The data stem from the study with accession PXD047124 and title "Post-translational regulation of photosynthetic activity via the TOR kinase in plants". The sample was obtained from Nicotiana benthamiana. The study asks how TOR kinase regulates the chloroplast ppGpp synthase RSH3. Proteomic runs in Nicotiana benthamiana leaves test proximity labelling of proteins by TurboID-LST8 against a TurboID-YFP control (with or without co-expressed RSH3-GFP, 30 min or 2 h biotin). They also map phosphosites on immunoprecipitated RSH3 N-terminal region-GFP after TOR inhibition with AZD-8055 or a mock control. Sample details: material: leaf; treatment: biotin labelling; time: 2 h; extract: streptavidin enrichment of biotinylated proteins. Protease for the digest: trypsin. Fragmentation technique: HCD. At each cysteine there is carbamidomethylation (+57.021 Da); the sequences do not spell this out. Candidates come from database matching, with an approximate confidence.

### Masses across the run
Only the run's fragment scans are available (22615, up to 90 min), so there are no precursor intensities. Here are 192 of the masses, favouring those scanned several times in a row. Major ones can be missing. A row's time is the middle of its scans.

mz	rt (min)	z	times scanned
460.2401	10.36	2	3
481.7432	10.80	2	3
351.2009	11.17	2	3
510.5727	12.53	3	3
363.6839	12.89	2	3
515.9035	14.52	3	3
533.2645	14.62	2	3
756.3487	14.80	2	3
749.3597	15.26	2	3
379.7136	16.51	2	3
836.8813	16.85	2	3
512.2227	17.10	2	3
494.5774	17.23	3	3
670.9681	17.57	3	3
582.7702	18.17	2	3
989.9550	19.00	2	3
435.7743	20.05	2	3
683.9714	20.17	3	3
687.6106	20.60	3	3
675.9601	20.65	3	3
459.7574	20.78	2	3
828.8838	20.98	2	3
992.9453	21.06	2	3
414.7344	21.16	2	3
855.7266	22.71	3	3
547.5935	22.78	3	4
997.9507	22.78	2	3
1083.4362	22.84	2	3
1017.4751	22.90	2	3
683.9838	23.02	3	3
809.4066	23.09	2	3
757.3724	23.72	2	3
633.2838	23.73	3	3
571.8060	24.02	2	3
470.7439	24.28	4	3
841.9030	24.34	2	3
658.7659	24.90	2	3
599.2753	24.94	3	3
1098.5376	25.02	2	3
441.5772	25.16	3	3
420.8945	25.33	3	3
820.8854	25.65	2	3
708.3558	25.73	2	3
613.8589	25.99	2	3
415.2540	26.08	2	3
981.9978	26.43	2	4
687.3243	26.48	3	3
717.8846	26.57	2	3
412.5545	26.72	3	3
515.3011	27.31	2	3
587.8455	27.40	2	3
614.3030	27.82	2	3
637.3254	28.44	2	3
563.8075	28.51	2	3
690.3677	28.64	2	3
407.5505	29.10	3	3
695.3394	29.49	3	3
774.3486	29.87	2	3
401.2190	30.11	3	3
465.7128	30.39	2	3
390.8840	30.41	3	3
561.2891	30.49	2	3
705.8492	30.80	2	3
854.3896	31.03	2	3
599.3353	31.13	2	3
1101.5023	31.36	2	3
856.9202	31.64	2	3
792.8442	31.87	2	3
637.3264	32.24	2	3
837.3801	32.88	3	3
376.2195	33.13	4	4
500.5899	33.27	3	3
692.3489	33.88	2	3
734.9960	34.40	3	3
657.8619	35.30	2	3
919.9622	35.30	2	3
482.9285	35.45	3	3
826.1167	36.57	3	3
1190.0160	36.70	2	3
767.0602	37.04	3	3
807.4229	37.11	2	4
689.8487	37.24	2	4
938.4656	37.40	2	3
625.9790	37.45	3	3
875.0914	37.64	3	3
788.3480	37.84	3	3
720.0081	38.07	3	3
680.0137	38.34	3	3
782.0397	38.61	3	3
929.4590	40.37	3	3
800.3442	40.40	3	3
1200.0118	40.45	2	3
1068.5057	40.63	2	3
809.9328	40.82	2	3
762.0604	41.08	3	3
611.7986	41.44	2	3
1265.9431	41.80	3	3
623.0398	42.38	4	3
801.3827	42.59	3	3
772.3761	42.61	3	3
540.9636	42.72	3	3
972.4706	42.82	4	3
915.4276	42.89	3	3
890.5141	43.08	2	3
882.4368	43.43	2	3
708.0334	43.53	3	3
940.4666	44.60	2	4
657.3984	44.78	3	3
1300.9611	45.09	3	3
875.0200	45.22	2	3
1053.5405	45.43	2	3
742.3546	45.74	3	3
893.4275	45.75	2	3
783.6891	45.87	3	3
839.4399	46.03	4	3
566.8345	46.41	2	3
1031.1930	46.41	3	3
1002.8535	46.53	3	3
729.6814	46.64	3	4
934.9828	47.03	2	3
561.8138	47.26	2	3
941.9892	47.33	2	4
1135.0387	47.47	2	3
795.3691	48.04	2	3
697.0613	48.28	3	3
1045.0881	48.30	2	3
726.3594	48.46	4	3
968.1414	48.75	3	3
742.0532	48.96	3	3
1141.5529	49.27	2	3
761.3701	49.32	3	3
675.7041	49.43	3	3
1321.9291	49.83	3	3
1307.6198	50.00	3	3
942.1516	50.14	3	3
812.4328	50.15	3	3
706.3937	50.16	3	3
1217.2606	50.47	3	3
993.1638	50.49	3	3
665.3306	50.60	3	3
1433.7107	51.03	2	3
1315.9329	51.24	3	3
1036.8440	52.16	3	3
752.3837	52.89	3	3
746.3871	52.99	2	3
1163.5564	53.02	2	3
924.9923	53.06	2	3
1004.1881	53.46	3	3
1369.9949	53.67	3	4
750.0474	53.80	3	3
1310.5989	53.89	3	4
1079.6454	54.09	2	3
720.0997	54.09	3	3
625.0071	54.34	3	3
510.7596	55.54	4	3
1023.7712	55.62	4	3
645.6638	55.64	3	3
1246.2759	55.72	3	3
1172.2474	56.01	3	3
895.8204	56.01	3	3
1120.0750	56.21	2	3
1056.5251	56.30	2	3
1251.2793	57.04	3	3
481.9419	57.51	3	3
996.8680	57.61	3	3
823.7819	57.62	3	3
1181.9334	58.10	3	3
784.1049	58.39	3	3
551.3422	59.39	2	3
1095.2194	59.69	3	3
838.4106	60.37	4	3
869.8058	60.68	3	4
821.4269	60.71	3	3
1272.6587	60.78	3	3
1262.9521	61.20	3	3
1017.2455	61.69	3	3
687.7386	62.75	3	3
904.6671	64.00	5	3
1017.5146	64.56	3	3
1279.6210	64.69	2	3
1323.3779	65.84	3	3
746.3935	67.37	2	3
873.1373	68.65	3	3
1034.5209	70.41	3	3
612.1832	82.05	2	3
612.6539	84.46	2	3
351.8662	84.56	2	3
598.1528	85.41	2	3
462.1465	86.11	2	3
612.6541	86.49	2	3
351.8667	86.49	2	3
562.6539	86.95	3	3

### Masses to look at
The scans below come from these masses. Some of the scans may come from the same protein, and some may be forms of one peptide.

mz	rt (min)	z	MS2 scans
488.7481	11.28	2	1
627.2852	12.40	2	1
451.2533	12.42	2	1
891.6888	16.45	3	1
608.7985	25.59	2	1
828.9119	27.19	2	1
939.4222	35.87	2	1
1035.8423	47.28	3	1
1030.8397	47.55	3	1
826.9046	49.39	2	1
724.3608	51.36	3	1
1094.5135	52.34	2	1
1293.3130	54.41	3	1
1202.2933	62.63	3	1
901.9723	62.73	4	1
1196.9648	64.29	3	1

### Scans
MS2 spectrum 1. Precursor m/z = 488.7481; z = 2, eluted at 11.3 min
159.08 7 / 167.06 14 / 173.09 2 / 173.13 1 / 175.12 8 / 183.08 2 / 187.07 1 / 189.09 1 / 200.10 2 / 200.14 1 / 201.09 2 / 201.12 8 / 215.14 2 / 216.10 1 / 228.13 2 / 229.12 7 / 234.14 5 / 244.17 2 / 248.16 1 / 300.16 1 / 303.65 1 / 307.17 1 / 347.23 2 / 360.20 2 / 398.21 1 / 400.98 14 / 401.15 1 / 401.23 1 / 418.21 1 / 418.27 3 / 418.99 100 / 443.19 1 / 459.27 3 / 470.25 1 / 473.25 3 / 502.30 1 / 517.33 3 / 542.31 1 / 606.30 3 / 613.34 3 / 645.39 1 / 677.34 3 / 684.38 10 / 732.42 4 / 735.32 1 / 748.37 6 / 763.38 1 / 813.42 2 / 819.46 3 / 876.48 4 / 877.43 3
Peak labels:
m/z 684.38: y7-CH4SO
m/z 201.12: a2
m/z 175.12: y1
m/z 229.12: b2
m/z 748.37: y7
m/z 606.30: y5
m/z 677.34: y6
m/z 459.27: y4
m/z 613.34: y6-CH4SO
m/z 360.20: y3
m/z 813.42: y8-CH4SO
m/z 300.16: b3
m/z 542.31: y5-CH4SO
m/z 303.65: y5^2+
Call: VEAAM(+15.99)VNAR (confident)

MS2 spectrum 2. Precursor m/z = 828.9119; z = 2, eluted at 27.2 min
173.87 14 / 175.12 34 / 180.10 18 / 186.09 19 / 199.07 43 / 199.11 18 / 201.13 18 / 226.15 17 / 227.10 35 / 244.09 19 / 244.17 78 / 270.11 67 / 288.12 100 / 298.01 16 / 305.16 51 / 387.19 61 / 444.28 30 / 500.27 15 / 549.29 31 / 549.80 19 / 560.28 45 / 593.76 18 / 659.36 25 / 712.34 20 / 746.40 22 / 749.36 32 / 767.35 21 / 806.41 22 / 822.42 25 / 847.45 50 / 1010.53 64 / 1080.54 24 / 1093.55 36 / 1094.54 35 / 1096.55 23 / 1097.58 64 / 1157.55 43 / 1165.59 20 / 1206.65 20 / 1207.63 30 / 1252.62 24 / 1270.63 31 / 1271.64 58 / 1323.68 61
Peak labels:
m/z 288.12: b3
m/z 244.17: y2
m/z 270.11: b3-H2O
m/z 1010.53: y10
m/z 387.19: b4
m/z 847.45: y9
m/z 199.07: b2-H2O
m/z 1157.55: y11
m/z 1093.55: y11-CH4SO
m/z 1270.63: y12
m/z 659.36: y7
m/z 1252.62: y12-H2O
m/z 746.40: y8
m/z 226.15: y2-H2O
m/z 500.27: b5
Call: DTAVIM(+15.99)YTSGSTGLPK (confident)

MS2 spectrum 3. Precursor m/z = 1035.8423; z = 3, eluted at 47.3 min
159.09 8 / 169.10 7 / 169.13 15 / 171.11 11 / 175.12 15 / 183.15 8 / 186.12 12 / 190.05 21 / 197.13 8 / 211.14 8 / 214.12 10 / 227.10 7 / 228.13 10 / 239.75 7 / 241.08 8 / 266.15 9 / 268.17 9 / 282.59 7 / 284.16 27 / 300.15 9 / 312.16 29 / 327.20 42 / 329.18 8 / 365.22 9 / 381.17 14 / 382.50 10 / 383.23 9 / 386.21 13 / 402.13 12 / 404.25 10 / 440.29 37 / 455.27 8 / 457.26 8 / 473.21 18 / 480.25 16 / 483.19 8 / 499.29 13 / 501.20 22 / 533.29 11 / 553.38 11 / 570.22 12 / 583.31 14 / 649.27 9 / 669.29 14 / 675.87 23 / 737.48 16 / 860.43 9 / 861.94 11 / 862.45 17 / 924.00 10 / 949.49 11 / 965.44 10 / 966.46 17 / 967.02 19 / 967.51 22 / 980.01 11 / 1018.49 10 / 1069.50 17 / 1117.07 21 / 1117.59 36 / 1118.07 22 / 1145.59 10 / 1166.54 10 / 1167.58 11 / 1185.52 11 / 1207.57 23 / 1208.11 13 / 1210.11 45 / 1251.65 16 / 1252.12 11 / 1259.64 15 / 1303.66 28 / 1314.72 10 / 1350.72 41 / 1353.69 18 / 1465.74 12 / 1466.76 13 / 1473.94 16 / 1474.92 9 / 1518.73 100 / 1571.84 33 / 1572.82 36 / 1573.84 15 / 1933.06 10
Peak labels:
m/z 1210.11: y21^2+
m/z 1350.72: y11
m/z 312.16: DPV internal
m/z 284.16: PVS internal
m/z 675.87: y11^2+
m/z 501.20: b4
m/z 190.05: b1
m/z 1117.07: y20^2+
m/z 967.02: y17^2+
m/z 473.21: a4
m/z 1259.64: y22^2+
m/z 669.29: b6-H2O
m/z 402.13: b3
m/z 1465.74: y12
m/z 570.22: b5-H2O
m/z 533.29: y4
m/z 861.94: y15^2+
m/z 404.25: y3
m/z 1933.06: y17
m/z 266.15: PVS-H2O internal
m/z 383.23: PVSV internal
m/z 159.09: immonium W
m/z 483.19: b4-H2O
m/z 241.08: b2-CH4SO
Call: (+42.01)-M(+15.99)DPVSVWGNEPLSAVDPEIHDLIEKEK (probable)

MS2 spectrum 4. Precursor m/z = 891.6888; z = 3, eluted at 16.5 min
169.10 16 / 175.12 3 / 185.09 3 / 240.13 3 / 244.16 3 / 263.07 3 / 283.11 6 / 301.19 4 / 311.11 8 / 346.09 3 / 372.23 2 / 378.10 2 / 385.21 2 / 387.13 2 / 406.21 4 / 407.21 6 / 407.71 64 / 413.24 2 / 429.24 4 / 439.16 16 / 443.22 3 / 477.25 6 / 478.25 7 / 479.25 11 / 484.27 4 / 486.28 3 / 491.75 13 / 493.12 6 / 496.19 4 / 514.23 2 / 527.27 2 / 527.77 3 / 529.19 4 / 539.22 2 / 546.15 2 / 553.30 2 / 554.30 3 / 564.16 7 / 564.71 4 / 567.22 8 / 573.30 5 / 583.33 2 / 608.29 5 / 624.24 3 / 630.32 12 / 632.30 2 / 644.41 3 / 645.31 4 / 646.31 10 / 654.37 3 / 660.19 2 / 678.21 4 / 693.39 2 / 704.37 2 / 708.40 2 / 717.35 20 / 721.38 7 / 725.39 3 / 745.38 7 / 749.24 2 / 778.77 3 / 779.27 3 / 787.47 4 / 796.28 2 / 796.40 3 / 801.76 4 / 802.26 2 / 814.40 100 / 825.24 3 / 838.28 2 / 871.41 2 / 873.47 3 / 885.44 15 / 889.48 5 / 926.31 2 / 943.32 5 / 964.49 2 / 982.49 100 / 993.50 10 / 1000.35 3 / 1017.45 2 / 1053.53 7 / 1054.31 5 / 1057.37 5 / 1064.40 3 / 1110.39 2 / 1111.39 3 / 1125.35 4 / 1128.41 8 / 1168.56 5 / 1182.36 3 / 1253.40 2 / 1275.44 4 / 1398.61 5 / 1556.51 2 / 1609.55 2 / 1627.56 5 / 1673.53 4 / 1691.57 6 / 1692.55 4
Peak labels:
m/z 814.40: y10
m/z 982.49: y12
m/z 407.71: y10^2+
m/z 717.35: y9
m/z 169.10: AP internal
m/z 885.44: y11
m/z 491.75: y12^2+
m/z 630.32: y8
m/z 1128.41: b12
m/z 1053.53: y13
m/z 1691.57: b17
m/z 493.12: M(+15.99)DDD internal
m/z 943.32: b9
m/z 573.30: y7
m/z 1057.37: b11
m/z 1398.61: y16
m/z 1627.56: b17-CH4SO
m/z 1168.56: y14
m/z 301.19: y3
m/z 429.24: y5
m/z 1275.44: b13
m/z 185.09: PS internal
m/z 346.09: DDD internal
m/z 263.07: M(+15.99)D internal
m/z 240.13: APA internal
m/z 443.22: y11^2+
m/z 527.77: y13^2+ M+1
m/z 1000.35: b10
m/z 244.16: y2
m/z 527.27: y13^2+
m/z 1110.39: b12-H2O
m/z 378.10: M(+15.99)DD internal
m/z 964.49: y12-H2O
m/z 372.23: y4
Call: M(+31.99)YQGAGGDMGGAM(+15.99)DDDAPAPSGGSGAGPK (possible) or MYQGAGGDM(+31.99)GGAM(+15.99)DDDAPAPSGGSGAGPK (unlikely)
These differ only in where the modification sits.

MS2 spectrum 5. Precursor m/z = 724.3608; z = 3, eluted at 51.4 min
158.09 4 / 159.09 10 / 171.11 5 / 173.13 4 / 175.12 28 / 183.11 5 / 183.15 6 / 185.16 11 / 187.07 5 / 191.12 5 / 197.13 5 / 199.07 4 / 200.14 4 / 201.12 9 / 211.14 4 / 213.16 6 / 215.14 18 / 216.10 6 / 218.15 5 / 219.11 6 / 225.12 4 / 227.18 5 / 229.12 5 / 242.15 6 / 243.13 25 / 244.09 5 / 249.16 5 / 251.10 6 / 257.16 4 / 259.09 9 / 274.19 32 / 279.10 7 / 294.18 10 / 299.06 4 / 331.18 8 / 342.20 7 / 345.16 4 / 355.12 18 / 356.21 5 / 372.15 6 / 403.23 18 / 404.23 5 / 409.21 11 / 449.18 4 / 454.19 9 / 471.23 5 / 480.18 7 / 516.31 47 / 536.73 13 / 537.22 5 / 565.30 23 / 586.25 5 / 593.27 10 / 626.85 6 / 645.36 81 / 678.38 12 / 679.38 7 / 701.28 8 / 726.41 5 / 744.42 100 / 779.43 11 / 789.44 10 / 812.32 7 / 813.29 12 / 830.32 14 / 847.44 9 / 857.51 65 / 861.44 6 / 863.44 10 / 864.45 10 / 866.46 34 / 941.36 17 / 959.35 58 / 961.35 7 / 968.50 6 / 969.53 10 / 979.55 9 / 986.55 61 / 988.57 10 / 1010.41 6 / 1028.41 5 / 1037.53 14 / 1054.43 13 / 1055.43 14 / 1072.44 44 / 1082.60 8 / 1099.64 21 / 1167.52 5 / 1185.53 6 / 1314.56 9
Peak labels:
m/z 744.42: y6
m/z 645.36: y5
m/z 857.51: y7
m/z 986.55: y8
m/z 959.35: b8
m/z 516.31: y4
m/z 1072.44: b9
m/z 274.19: y2
m/z 175.12: y1
m/z 243.13: EL internal
m/z 1099.64: y9
m/z 355.12: b3-NH3
m/z 215.14: EL-CO internal
m/z 403.23: y3
m/z 941.36: b8-H2O
m/z 830.32: b7
m/z 1055.43: b9-NH3
m/z 1054.43: b9-H2O
m/z 813.29: b7-NH3
m/z 185.16: LV-CO internal
m/z 969.53: y8-NH3
m/z 454.19: b4-NH3
m/z 1314.56: b11
m/z 259.09: EE internal
m/z 201.12: VE-CO internal
m/z 701.28: b6
m/z 1082.60: y9-NH3
m/z 342.20: ELV internal
m/z 216.10: a2
m/z 213.16: LV internal
m/z 1185.53: b10
m/z 372.15: b3
m/z 244.09: b2
m/z 471.23: b4
m/z 1167.52: b10-H2O
m/z 726.41: y6-H2O
m/z 229.12: VE internal
m/z 227.18: LL internal
m/z 586.25: b5
m/z 257.16: y2-NH3
m/z 225.12: EL-H2O internal
m/z 158.09: y1-NH3
Call: QDQVDDEELLELVELEVR (confident)

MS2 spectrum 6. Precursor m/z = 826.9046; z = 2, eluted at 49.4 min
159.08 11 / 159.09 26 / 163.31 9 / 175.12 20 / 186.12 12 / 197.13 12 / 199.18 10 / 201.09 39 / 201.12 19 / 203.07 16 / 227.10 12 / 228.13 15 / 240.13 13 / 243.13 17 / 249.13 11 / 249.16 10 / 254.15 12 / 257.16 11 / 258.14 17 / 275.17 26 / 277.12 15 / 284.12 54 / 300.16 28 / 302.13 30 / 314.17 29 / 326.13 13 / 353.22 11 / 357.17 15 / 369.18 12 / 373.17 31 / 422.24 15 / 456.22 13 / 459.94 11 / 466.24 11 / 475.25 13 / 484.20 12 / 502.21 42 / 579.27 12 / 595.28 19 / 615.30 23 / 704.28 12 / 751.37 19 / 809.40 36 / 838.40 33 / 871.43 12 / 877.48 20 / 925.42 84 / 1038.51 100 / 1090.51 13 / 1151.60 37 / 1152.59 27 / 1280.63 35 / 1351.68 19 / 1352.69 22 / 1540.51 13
Peak labels:
m/z 1038.51: y10
m/z 925.42: y9
m/z 284.12: b3-H2O
m/z 502.21: b5
m/z 201.09: AE internal
m/z 1151.60: y11
m/z 1280.63: y12
m/z 838.40: y8
m/z 373.17: b4
m/z 302.13: b3
m/z 314.17: AEI internal
m/z 300.16: VAE internal
m/z 275.17: y3
m/z 615.30: b6
m/z 1352.69: y13 M+1
m/z 751.37: y7
m/z 201.12: IS internal
m/z 1351.68: y13
m/z 243.13: EI internal
m/z 258.14: y3-NH3
m/z 203.07: b2
m/z 277.12: FE internal
m/z 475.25: y5
m/z 484.20: b5-H2O
m/z 186.12: y2-H2O
m/z 257.16: y3-H2O
m/z 249.13: FE-CO internal
Call: DSVAEIISSFEAEAGK (confident)

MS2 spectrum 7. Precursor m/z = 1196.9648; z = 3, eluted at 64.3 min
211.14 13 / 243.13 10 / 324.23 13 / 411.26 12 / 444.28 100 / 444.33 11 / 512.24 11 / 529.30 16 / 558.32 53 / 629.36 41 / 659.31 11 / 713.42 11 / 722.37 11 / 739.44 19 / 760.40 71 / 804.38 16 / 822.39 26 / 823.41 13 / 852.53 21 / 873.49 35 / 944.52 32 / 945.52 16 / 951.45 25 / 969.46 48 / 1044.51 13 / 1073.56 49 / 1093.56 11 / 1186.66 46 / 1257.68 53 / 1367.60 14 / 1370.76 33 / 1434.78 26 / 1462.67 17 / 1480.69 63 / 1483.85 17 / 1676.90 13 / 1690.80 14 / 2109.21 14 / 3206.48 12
Peak labels:
m/z 444.28: y4
m/z 760.40: y7
m/z 1480.69: b13
m/z 558.32: y5
m/z 1257.68: y12
m/z 1073.56: y10
m/z 969.46: b8
m/z 1186.66: y11
m/z 629.36: y6
m/z 873.49: y8
m/z 1370.76: y13
m/z 944.52: y9
m/z 822.39: b7
m/z 951.45: b8-H2O
m/z 1462.67: b13-H2O
m/z 1483.85: y14
m/z 804.38: b7-H2O
m/z 2109.21: y21
m/z 1690.80: b15
m/z 1367.60: b12
m/z 211.14: IP internal
m/z 411.26: PIIS internal
m/z 512.24: PGDEI internal
m/z 243.13: b2
Call: ELLSSYEFPGDEIPIISGSALLALEALMANPSIK (confident)

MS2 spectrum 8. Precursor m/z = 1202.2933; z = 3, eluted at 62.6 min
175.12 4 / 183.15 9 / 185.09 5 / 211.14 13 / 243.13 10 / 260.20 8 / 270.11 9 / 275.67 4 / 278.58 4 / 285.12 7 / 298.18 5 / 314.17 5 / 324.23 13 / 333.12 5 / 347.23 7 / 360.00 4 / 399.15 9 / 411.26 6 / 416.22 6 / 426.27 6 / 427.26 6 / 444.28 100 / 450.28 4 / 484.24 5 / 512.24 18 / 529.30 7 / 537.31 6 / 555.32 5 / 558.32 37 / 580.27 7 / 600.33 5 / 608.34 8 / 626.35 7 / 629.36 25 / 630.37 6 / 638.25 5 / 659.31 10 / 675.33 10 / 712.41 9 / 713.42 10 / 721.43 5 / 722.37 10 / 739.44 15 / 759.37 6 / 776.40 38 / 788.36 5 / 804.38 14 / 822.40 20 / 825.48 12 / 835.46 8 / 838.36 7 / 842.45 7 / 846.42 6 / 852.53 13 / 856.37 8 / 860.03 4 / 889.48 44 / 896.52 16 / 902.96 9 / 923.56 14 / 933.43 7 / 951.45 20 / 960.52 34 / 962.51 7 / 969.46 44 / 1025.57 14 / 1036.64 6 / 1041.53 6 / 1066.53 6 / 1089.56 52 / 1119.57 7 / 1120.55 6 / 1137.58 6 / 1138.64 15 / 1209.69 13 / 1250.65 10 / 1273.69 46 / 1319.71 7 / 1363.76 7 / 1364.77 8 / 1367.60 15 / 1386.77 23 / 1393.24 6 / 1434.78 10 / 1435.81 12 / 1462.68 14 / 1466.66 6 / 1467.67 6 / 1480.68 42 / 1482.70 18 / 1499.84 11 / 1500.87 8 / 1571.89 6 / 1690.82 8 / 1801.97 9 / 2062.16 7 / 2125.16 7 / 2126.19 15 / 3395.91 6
Compared with scan 7, this peptide measures about 15.99 Da heavier. Shared peaks include that scan's b7, b8, b12, b13, b15, y4, y5 and y6. Moved by the same mass: scan 7's y7 to 776.40, y8 to 889.48, y9 to 960.52, y10 to 1089.56, y12 to 1273.69.
Peak labels:
m/z 444.28: y4
m/z 1089.56: y10
m/z 1273.69: y12
m/z 889.48: y8
m/z 969.46: b8
m/z 1480.68: b13
m/z 776.40: y7
m/z 558.32: y5
m/z 960.52: y9
m/z 629.36: y6
m/z 1386.77: y13
m/z 822.40: b7
m/z 951.45: b8-H2O
m/z 512.24: PGDEI internal
m/z 896.52: y9-CH4SO
m/z 1367.60: b12
m/z 1138.64: y11-CH4SO
m/z 1025.57: y10-CH4SO
m/z 1462.68: b13-H2O
m/z 804.38: b7-H2O
m/z 324.23: IPI internal
m/z 211.14: IP internal
m/z 1209.69: y12-CH4SO
m/z 825.48: y8-CH4SO
m/z 1499.84: y14
m/z 243.13: b2
m/z 675.33: b6-H2O
m/z 399.15: PGDE internal
m/z 1801.97: y18
m/z 183.15: IP-CO internal
m/z 270.11: PGD internal
m/z 1690.82: b15
m/z 260.20: y2
m/z 2125.16: y21
m/z 347.23: y3
m/z 426.27: y4-H2O
m/z 411.26: PIIS internal
m/z 759.37: y7-NH3
m/z 427.26: y4-NH3
m/z 298.18: PSI internal
m/z 314.17: ALE internal
m/z 185.09: PS internal
m/z 555.32: PIISGS internal
m/z 333.12: M(+15.99)AN internal
Call: ELLSSYEFPGDEIPIISGSALLALEALM(+15.99)ANPSIK (confident)

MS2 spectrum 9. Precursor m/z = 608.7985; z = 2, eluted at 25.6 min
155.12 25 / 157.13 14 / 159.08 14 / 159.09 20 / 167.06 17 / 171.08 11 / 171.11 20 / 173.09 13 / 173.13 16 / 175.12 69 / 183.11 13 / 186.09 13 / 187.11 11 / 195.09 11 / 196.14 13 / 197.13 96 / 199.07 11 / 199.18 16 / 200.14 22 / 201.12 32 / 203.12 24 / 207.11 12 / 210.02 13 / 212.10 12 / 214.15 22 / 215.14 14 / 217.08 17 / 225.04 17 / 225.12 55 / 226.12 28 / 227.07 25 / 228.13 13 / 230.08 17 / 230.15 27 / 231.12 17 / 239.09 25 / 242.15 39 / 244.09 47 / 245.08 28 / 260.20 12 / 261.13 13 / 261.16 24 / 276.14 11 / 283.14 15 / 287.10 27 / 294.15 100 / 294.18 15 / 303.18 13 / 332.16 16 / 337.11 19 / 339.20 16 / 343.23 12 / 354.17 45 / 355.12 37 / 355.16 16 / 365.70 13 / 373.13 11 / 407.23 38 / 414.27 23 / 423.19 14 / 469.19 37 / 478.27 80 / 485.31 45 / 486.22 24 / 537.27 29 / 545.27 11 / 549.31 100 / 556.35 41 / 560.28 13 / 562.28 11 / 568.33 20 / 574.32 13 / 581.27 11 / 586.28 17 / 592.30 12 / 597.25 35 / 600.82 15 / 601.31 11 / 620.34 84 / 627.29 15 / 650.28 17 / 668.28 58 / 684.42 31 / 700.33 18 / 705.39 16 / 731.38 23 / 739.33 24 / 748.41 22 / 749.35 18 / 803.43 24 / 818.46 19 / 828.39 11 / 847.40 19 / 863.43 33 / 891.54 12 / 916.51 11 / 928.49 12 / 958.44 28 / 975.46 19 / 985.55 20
Peak labels:
m/z 294.15: y2
m/z 549.31: y5
m/z 197.13: a2
m/z 620.34: y6
m/z 478.27: y4
m/z 668.28: b6
m/z 225.12: b2
m/z 485.31: y5-CH4SO
m/z 354.17: b3
m/z 407.23: y3
m/z 469.19: b4
m/z 355.12: EDQ-H2O internal
m/z 597.25: b5
m/z 863.43: y8
m/z 230.15: y2-CH4SO
m/z 739.33: b7
m/z 731.38: y7-NH3
m/z 414.27: y4-CH4SO
m/z 748.41: y7
m/z 975.46: y9-NH3
m/z 650.28: b6-H2O
m/z 332.16: AIM(+15.99) internal
m/z 207.11: b2-H2O
m/z 343.23: y3-CH4SO
m/z 373.13: EDQ internal
m/z 276.14: y2-H2O
Call: (-17.03)-QLEDQAAAIM(+15.99)K (confident)

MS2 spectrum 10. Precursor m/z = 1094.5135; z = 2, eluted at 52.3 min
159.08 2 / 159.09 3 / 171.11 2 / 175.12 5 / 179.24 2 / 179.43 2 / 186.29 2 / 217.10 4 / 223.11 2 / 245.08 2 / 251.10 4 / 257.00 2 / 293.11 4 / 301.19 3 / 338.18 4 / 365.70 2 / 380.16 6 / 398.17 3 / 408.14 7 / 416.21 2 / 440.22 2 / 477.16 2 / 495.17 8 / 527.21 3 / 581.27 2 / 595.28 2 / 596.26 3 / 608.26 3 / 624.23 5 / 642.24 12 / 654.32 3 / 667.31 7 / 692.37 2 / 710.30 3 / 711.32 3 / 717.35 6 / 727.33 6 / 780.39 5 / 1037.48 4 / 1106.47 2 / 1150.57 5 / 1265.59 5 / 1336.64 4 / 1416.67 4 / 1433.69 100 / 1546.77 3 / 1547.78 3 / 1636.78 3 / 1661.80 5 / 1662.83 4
Peak labels:
m/z 1433.69: y12
m/z 642.24: b5
m/z 495.17: SYED internal
m/z 408.14: YED internal
m/z 667.31: y5
m/z 717.35: y12^2+
m/z 380.16: b3-H2O
m/z 780.39: y6
m/z 1661.80: y14
m/z 1150.57: y9
m/z 1265.59: y10
m/z 175.12: y1
m/z 624.23: b5-H2O
m/z 1416.67: y12-NH3
m/z 1037.48: y8
m/z 1336.64: y11
m/z 217.10: b2-H2O
m/z 251.10: SY internal
m/z 338.18: y2
m/z 293.11: YE internal
m/z 527.21: b4
m/z 1547.78: y13 M+1
m/z 1546.77: y13
m/z 596.26: y4
m/z 398.17: b3
m/z 223.11: SY-CO internal
m/z 245.08: ED internal
Call: FSYEDIPADLQELAEEYR (probable)

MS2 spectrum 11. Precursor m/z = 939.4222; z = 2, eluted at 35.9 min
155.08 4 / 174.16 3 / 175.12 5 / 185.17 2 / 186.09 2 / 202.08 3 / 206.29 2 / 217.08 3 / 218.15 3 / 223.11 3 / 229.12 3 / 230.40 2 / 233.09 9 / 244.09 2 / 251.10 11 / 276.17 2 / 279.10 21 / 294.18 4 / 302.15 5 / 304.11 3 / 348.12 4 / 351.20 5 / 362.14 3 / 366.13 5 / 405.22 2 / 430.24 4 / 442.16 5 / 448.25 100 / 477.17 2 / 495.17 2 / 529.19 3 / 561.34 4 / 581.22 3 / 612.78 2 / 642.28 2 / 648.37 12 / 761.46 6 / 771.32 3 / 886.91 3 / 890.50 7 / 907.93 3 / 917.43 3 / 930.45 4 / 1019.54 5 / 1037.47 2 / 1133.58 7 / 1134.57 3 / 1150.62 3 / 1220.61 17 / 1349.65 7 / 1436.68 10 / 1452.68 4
Peak labels:
m/z 448.25: y4
m/z 279.10: b2
m/z 1220.61: y11
m/z 648.37: y6
m/z 251.10: a2
m/z 1436.68: y13
m/z 1133.58: y10
m/z 890.50: y8
m/z 1349.65: y12
m/z 761.46: y7
m/z 1019.54: y9
m/z 302.15: PGF internal
m/z 442.16: b3
m/z 351.20: y3
m/z 366.13: DYS internal
m/z 561.34: y5
m/z 294.18: y2
m/z 348.12: DYS-H2O internal
m/z 430.24: y4-H2O
m/z 155.08: PG internal
m/z 217.08: SE internal
m/z 202.08: SN internal
m/z 304.11: SES internal
m/z 529.19: b4
m/z 495.17: DYSE internal
m/z 244.09: NE internal
Call: YDYSESNEELSIPGFK (confident)

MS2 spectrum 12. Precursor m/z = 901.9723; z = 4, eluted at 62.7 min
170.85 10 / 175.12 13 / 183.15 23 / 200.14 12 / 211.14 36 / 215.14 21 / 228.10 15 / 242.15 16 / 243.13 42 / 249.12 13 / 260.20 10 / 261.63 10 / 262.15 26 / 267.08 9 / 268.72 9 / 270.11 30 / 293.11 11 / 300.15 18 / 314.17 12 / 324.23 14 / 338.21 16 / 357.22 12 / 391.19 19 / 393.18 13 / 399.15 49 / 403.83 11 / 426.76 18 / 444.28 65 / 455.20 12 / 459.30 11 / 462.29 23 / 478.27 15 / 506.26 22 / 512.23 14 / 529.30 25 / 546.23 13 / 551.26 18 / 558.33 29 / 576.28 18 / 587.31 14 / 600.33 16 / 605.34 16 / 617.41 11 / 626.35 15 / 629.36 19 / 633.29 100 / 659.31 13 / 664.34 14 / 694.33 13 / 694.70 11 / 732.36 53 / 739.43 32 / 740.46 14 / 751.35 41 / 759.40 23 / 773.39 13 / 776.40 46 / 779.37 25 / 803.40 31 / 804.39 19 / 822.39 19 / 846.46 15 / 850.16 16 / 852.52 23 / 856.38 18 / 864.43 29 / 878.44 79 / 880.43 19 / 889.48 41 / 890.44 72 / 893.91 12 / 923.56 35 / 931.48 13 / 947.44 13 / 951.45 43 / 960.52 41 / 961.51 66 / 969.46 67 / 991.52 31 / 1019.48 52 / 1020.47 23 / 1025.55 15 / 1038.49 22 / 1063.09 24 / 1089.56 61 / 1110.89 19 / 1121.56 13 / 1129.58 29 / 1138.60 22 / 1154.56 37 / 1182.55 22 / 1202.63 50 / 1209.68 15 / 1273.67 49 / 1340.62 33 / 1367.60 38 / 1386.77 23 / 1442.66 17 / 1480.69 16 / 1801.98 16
The same neutral mass as scan 8, at another charge and at about the same time. The peaks in common include that scan's y6, y7, y8, y9, y10, y12, y13 and y18.
Peak labels:
m/z 969.46: b8
m/z 444.28: y4
m/z 1089.56: y10
m/z 1202.63: y11
m/z 399.15: PGDE internal
m/z 1273.67: y12
m/z 776.40: y7
m/z 951.45: b8-H2O
m/z 243.13: b2
m/z 960.52: y9
m/z 889.48: y8
m/z 1367.60: b12
m/z 270.11: PGD internal
m/z 558.33: y5
m/z 1063.09: y21^2+
m/z 1386.77: y13
m/z 215.14: a2
m/z 629.36: y6
m/z 804.39: b7-H2O
m/z 822.39: b7
m/z 1480.69: b13
m/z 338.21: b3-H2O
m/z 1801.98: y18
m/z 1209.68: y12-CH4SO
m/z 324.23: IPI internal
m/z 314.17: ALE internal
m/z 260.20: y2
Call: ELLSSYEFPGDEIPIISGSALLALEALM(+15.99)ANPSIK (confident)

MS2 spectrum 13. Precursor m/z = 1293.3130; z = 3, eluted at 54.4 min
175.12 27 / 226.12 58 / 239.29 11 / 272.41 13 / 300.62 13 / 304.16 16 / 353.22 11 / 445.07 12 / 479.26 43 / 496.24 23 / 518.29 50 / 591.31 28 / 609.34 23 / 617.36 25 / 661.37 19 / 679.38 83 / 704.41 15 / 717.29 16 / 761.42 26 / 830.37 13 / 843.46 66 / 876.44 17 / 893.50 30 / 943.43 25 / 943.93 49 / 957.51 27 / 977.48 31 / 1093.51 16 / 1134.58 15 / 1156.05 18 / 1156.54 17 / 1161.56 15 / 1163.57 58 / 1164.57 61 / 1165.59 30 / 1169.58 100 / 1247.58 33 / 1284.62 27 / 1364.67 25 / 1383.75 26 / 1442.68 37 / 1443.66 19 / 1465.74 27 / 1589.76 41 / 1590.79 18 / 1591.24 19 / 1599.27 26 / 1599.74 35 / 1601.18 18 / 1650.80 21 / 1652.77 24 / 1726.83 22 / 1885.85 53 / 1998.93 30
Peak labels:
m/z 1169.58: y10
m/z 843.46: y7
m/z 1885.85: y17
m/z 518.29: y4
m/z 943.93: y17^2+ M+1
m/z 479.26: y8^2+
m/z 1442.68: y13
m/z 1247.58: y23^2+
m/z 1998.93: y18
m/z 893.50: b9
m/z 175.12: y1
m/z 957.51: y8
m/z 1284.62: y11
m/z 1383.75: b13
m/z 943.43: y17^2+
m/z 617.36: y5
m/z 496.24: PSPVD internal
m/z 304.16: y2
Call: GVQPLLDAVVDYLPSPVDLPAM(+15.99)QGTDPDNPEVTIER with an M+1 precursor (probable)

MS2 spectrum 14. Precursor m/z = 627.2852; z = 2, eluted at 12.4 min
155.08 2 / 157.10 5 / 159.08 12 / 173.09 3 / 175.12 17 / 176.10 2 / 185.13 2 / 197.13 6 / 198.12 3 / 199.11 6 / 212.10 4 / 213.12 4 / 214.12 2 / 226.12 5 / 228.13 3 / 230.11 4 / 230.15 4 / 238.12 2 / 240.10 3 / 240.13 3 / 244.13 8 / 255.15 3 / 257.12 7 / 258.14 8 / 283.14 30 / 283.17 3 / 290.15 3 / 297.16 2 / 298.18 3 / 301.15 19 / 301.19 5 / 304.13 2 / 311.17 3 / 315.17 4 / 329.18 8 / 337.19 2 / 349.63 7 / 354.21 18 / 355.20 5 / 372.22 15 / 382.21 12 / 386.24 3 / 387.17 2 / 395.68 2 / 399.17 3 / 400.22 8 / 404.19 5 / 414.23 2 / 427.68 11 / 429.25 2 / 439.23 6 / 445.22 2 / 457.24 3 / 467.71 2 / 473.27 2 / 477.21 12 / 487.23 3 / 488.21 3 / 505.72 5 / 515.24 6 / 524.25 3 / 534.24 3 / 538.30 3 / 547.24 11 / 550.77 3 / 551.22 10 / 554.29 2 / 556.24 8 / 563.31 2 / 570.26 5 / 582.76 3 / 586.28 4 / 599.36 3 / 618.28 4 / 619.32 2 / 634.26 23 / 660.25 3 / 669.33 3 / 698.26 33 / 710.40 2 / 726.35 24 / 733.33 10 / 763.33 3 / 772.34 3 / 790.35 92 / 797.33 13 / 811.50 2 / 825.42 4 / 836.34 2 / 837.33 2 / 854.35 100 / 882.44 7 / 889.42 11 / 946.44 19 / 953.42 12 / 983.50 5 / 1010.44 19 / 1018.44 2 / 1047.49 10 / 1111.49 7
Peak labels:
m/z 854.35: y7
m/z 790.35: y7-CH4SO
m/z 698.26: y5
m/z 283.14: b4-H2O
m/z 634.26: y5-CH4SO
m/z 1010.44: y9
m/z 946.44: y9-CH4SO
m/z 301.15: b4
m/z 175.12: y1
m/z 372.22: a5
m/z 797.33: y6
m/z 159.08: TG internal
m/z 382.21: b5-H2O
m/z 477.21: y8^2+
m/z 953.42: y8
m/z 427.68: y7^2+
m/z 889.42: y8-CH4SO
m/z 547.24: y10-H2O^2+
m/z 1047.49: y10-CH4SO
m/z 733.33: y6-CH4SO
m/z 551.22: y4
m/z 258.14: TGV internal
m/z 244.13: b3
m/z 329.18: ATGV internal
m/z 556.24: y10^2+
m/z 400.22: b5
m/z 1111.49: y10
m/z 439.23: b6-H2O
m/z 505.72: y9^2+
m/z 157.10: GV internal
m/z 404.19: y3
m/z 226.12: b3-H2O
m/z 230.11: ATG internal
m/z 212.10: ATG-H2O internal
m/z 315.17: TGVG internal
m/z 618.28: p-H2O^2+
m/z 240.13: TGV-H2O internal
m/z 457.24: b6
m/z 399.17: y6^2+
m/z 538.30: b7-H2O
m/z 524.25: y10-CH4SO^2+
m/z 487.23: y4-CH4SO
m/z 582.76: y11-H2O^2+
m/z 290.15: y2
m/z 173.09: AT internal
m/z 214.12: GVG internal
m/z 395.68: y7-CH4SO^2+
m/z 304.13: GVM(+15.99) internal
m/z 429.25: a6
m/z 836.34: y7-H2O
m/z 155.08: AT-H2O internal
m/z 387.17: y3-NH3
m/z 445.22: y8-CH4SO^2+
Call: AATGVGVM(+15.99)M(+15.99)NDR (confident)

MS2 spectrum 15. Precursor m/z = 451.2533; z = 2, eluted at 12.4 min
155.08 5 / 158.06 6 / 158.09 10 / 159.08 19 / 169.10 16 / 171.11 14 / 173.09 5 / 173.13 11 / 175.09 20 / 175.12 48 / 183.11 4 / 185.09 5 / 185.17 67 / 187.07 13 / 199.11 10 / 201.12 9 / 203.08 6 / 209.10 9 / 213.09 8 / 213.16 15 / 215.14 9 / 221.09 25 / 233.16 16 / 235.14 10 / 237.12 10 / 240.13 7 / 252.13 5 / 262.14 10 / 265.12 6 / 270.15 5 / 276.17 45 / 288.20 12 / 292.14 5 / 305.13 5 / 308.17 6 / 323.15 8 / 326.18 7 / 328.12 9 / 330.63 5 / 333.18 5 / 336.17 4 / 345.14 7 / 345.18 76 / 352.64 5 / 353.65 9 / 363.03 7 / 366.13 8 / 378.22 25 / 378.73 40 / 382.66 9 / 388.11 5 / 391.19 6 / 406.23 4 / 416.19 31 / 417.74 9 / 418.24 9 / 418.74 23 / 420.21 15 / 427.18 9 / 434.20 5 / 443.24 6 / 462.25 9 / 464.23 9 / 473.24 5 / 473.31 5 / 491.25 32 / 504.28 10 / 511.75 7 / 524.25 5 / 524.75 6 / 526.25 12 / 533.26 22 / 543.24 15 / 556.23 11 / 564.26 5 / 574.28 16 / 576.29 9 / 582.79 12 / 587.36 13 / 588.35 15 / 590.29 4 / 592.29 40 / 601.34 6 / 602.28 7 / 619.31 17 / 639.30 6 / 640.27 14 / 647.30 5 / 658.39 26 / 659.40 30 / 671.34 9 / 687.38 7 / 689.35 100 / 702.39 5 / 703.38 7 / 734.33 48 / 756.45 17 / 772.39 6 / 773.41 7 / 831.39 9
Peak labels:
m/z 689.35: y7
m/z 345.18: y7^2+
m/z 185.17: a2
m/z 592.29: y6
m/z 491.25: y5
m/z 574.28: y6-H2O
m/z 420.21: y4
m/z 213.16: b2
m/z 543.24: PTASAD internal
m/z 237.12: y5-H2O^2+
m/z 262.14: y2
m/z 671.34: y7-H2O
m/z 252.13: PTA-H2O internal
m/z 333.18: y3
m/z 270.15: PTA internal
m/z 336.17: y7-H2O^2+
Call: VLPTASADK (confident)
Apparently also in the isolation window: APDDLDTR, charge 2, m/z 451.71; its peaks: b2 169.10, y1 175.12, y2 276.17, y3 391.19, y4 504.28, y5 619.31, y6 734.33, y7 831.39

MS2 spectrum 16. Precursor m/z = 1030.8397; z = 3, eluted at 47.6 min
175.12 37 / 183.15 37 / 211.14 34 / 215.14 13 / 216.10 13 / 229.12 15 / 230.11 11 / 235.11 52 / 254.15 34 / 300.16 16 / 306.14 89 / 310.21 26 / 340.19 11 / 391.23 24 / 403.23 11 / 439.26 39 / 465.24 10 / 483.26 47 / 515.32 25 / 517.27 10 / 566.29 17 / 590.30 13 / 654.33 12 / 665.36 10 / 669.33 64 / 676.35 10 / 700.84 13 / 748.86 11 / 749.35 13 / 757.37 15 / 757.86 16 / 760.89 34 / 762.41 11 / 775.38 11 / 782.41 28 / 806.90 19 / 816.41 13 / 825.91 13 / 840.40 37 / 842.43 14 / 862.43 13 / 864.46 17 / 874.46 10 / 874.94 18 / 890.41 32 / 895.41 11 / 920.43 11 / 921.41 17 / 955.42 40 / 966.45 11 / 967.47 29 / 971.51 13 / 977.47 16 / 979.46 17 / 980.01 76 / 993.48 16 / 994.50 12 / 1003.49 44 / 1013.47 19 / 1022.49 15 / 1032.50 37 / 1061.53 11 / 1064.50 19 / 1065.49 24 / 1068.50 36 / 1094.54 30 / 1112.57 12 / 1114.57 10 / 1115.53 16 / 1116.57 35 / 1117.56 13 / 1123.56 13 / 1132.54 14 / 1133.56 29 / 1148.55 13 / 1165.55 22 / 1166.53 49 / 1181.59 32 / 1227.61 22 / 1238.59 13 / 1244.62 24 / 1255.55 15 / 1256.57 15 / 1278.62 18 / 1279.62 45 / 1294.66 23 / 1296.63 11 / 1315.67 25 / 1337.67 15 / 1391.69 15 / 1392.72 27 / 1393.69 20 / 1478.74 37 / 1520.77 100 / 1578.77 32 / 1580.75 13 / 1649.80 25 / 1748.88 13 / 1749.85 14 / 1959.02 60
Peak labels:
m/z 1003.49: y9
m/z 1478.74: y13
m/z 1116.57: y10
m/z 1181.59: y22^2+
m/z 890.41: y8
m/z 1315.67: y12
m/z 1244.62: y11
m/z 1227.61: y11-NH3
m/z 806.90: b16^2+
m/z 1013.47: b10
m/z 979.46: b19-NH3^2+
m/z 300.16: b3
m/z 757.37: b15^2+
m/z 842.43: b8
m/z 775.38: y7
m/z 748.86: b15-NH3^2+
Call: IGEADKDLGNTEGVNVYAQLIDEAEGLEK (probable)

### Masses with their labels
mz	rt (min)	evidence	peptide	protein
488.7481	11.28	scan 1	VEAAM(+15.99)VNAR	NADH dehydrogenase [ubiquinone] iron-sulfur protein 1, mitochondrial (A0A1U7UR17)
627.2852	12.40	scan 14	AATGVGVM(+15.99)M(+15.99)NDR	S-(hydroxymethyl)glutathione dehydrogenase (A0A1U7Y0I8)
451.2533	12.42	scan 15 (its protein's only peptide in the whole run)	VLPTASADK	ANK (rests on one peptide)
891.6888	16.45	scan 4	M(+31.99)YQGAGGDMGGAM(+15.99)DDDAPAPSGGSGAGPK (site uncertain)	HSP70
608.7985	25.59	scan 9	(-17.03)-QLEDQAAAIM(+15.99)K	Uncharacterized protein LOC104221959 (A0A1U7VU59)
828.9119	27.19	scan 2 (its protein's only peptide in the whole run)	DTAVIM(+15.99)YTSGSTGLPK	Long chain acyl-CoA synthetase 8-like (A0A1U7YAV0) (rests on one peptide)
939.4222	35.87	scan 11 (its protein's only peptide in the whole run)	YDYSESNEELSIPGFK	UGT71AT4 (rests on one peptide)
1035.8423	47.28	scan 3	(+42.01)-M(+15.99)DPVSVWGNEPLSAVDPEIHDLIEKEK	Serine hydroxymethyltransferase (A0A1S4ARC4)
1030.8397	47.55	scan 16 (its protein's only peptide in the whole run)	IGEADKDLGNTEGVNVYAQLIDEAEGLEK	Importin subunit alpha (A0A1U7XRK2) (rests on one peptide)
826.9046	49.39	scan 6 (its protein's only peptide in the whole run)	DSVAEIISSFEAEAGK	3-hydroxyisobutyryl-CoA hydrolase (A0A1U7W9Q9) (rests on one peptide)
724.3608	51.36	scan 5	QDQVDDEELLELVELEVR	TUFB
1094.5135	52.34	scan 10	FSYEDIPADLQELAEEYR	Elongation factor G, chloroplastic (A0A1U7XP58)
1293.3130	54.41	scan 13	GVQPLLDAVVDYLPSPVDLPAM(+15.99)QGTDPDNPEVTIER with an M+1 precursor	Elongation factor G, chloroplastic (A0A1U7XP58)
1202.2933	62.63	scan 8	ELLSSYEFPGDEIPIISGSALLALEALM(+15.99)ANPSIK	TUFB
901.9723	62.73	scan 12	ELLSSYEFPGDEIPIISGSALLALEALM(+15.99)ANPSIK	TUFB
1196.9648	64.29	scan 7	ELLSSYEFPGDEIPIISGSALLALEALMANPSIK	TUFB

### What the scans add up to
- Scans 5, 7, 8 and 12: 2 peptides of Elongation factor TuB, chloroplastic (TUFB, Q43364, Nicotiana sylvestris). These scans cover residues 214-265 of its 485 residues.
- Scans 10 and 13: 2 peptides of Elongation factor G, chloroplastic (LOC104240659, A0A1U7XP58, Nicotiana sylvestris). These scans cover residues 282-299 and 354-389 of its 784 residues.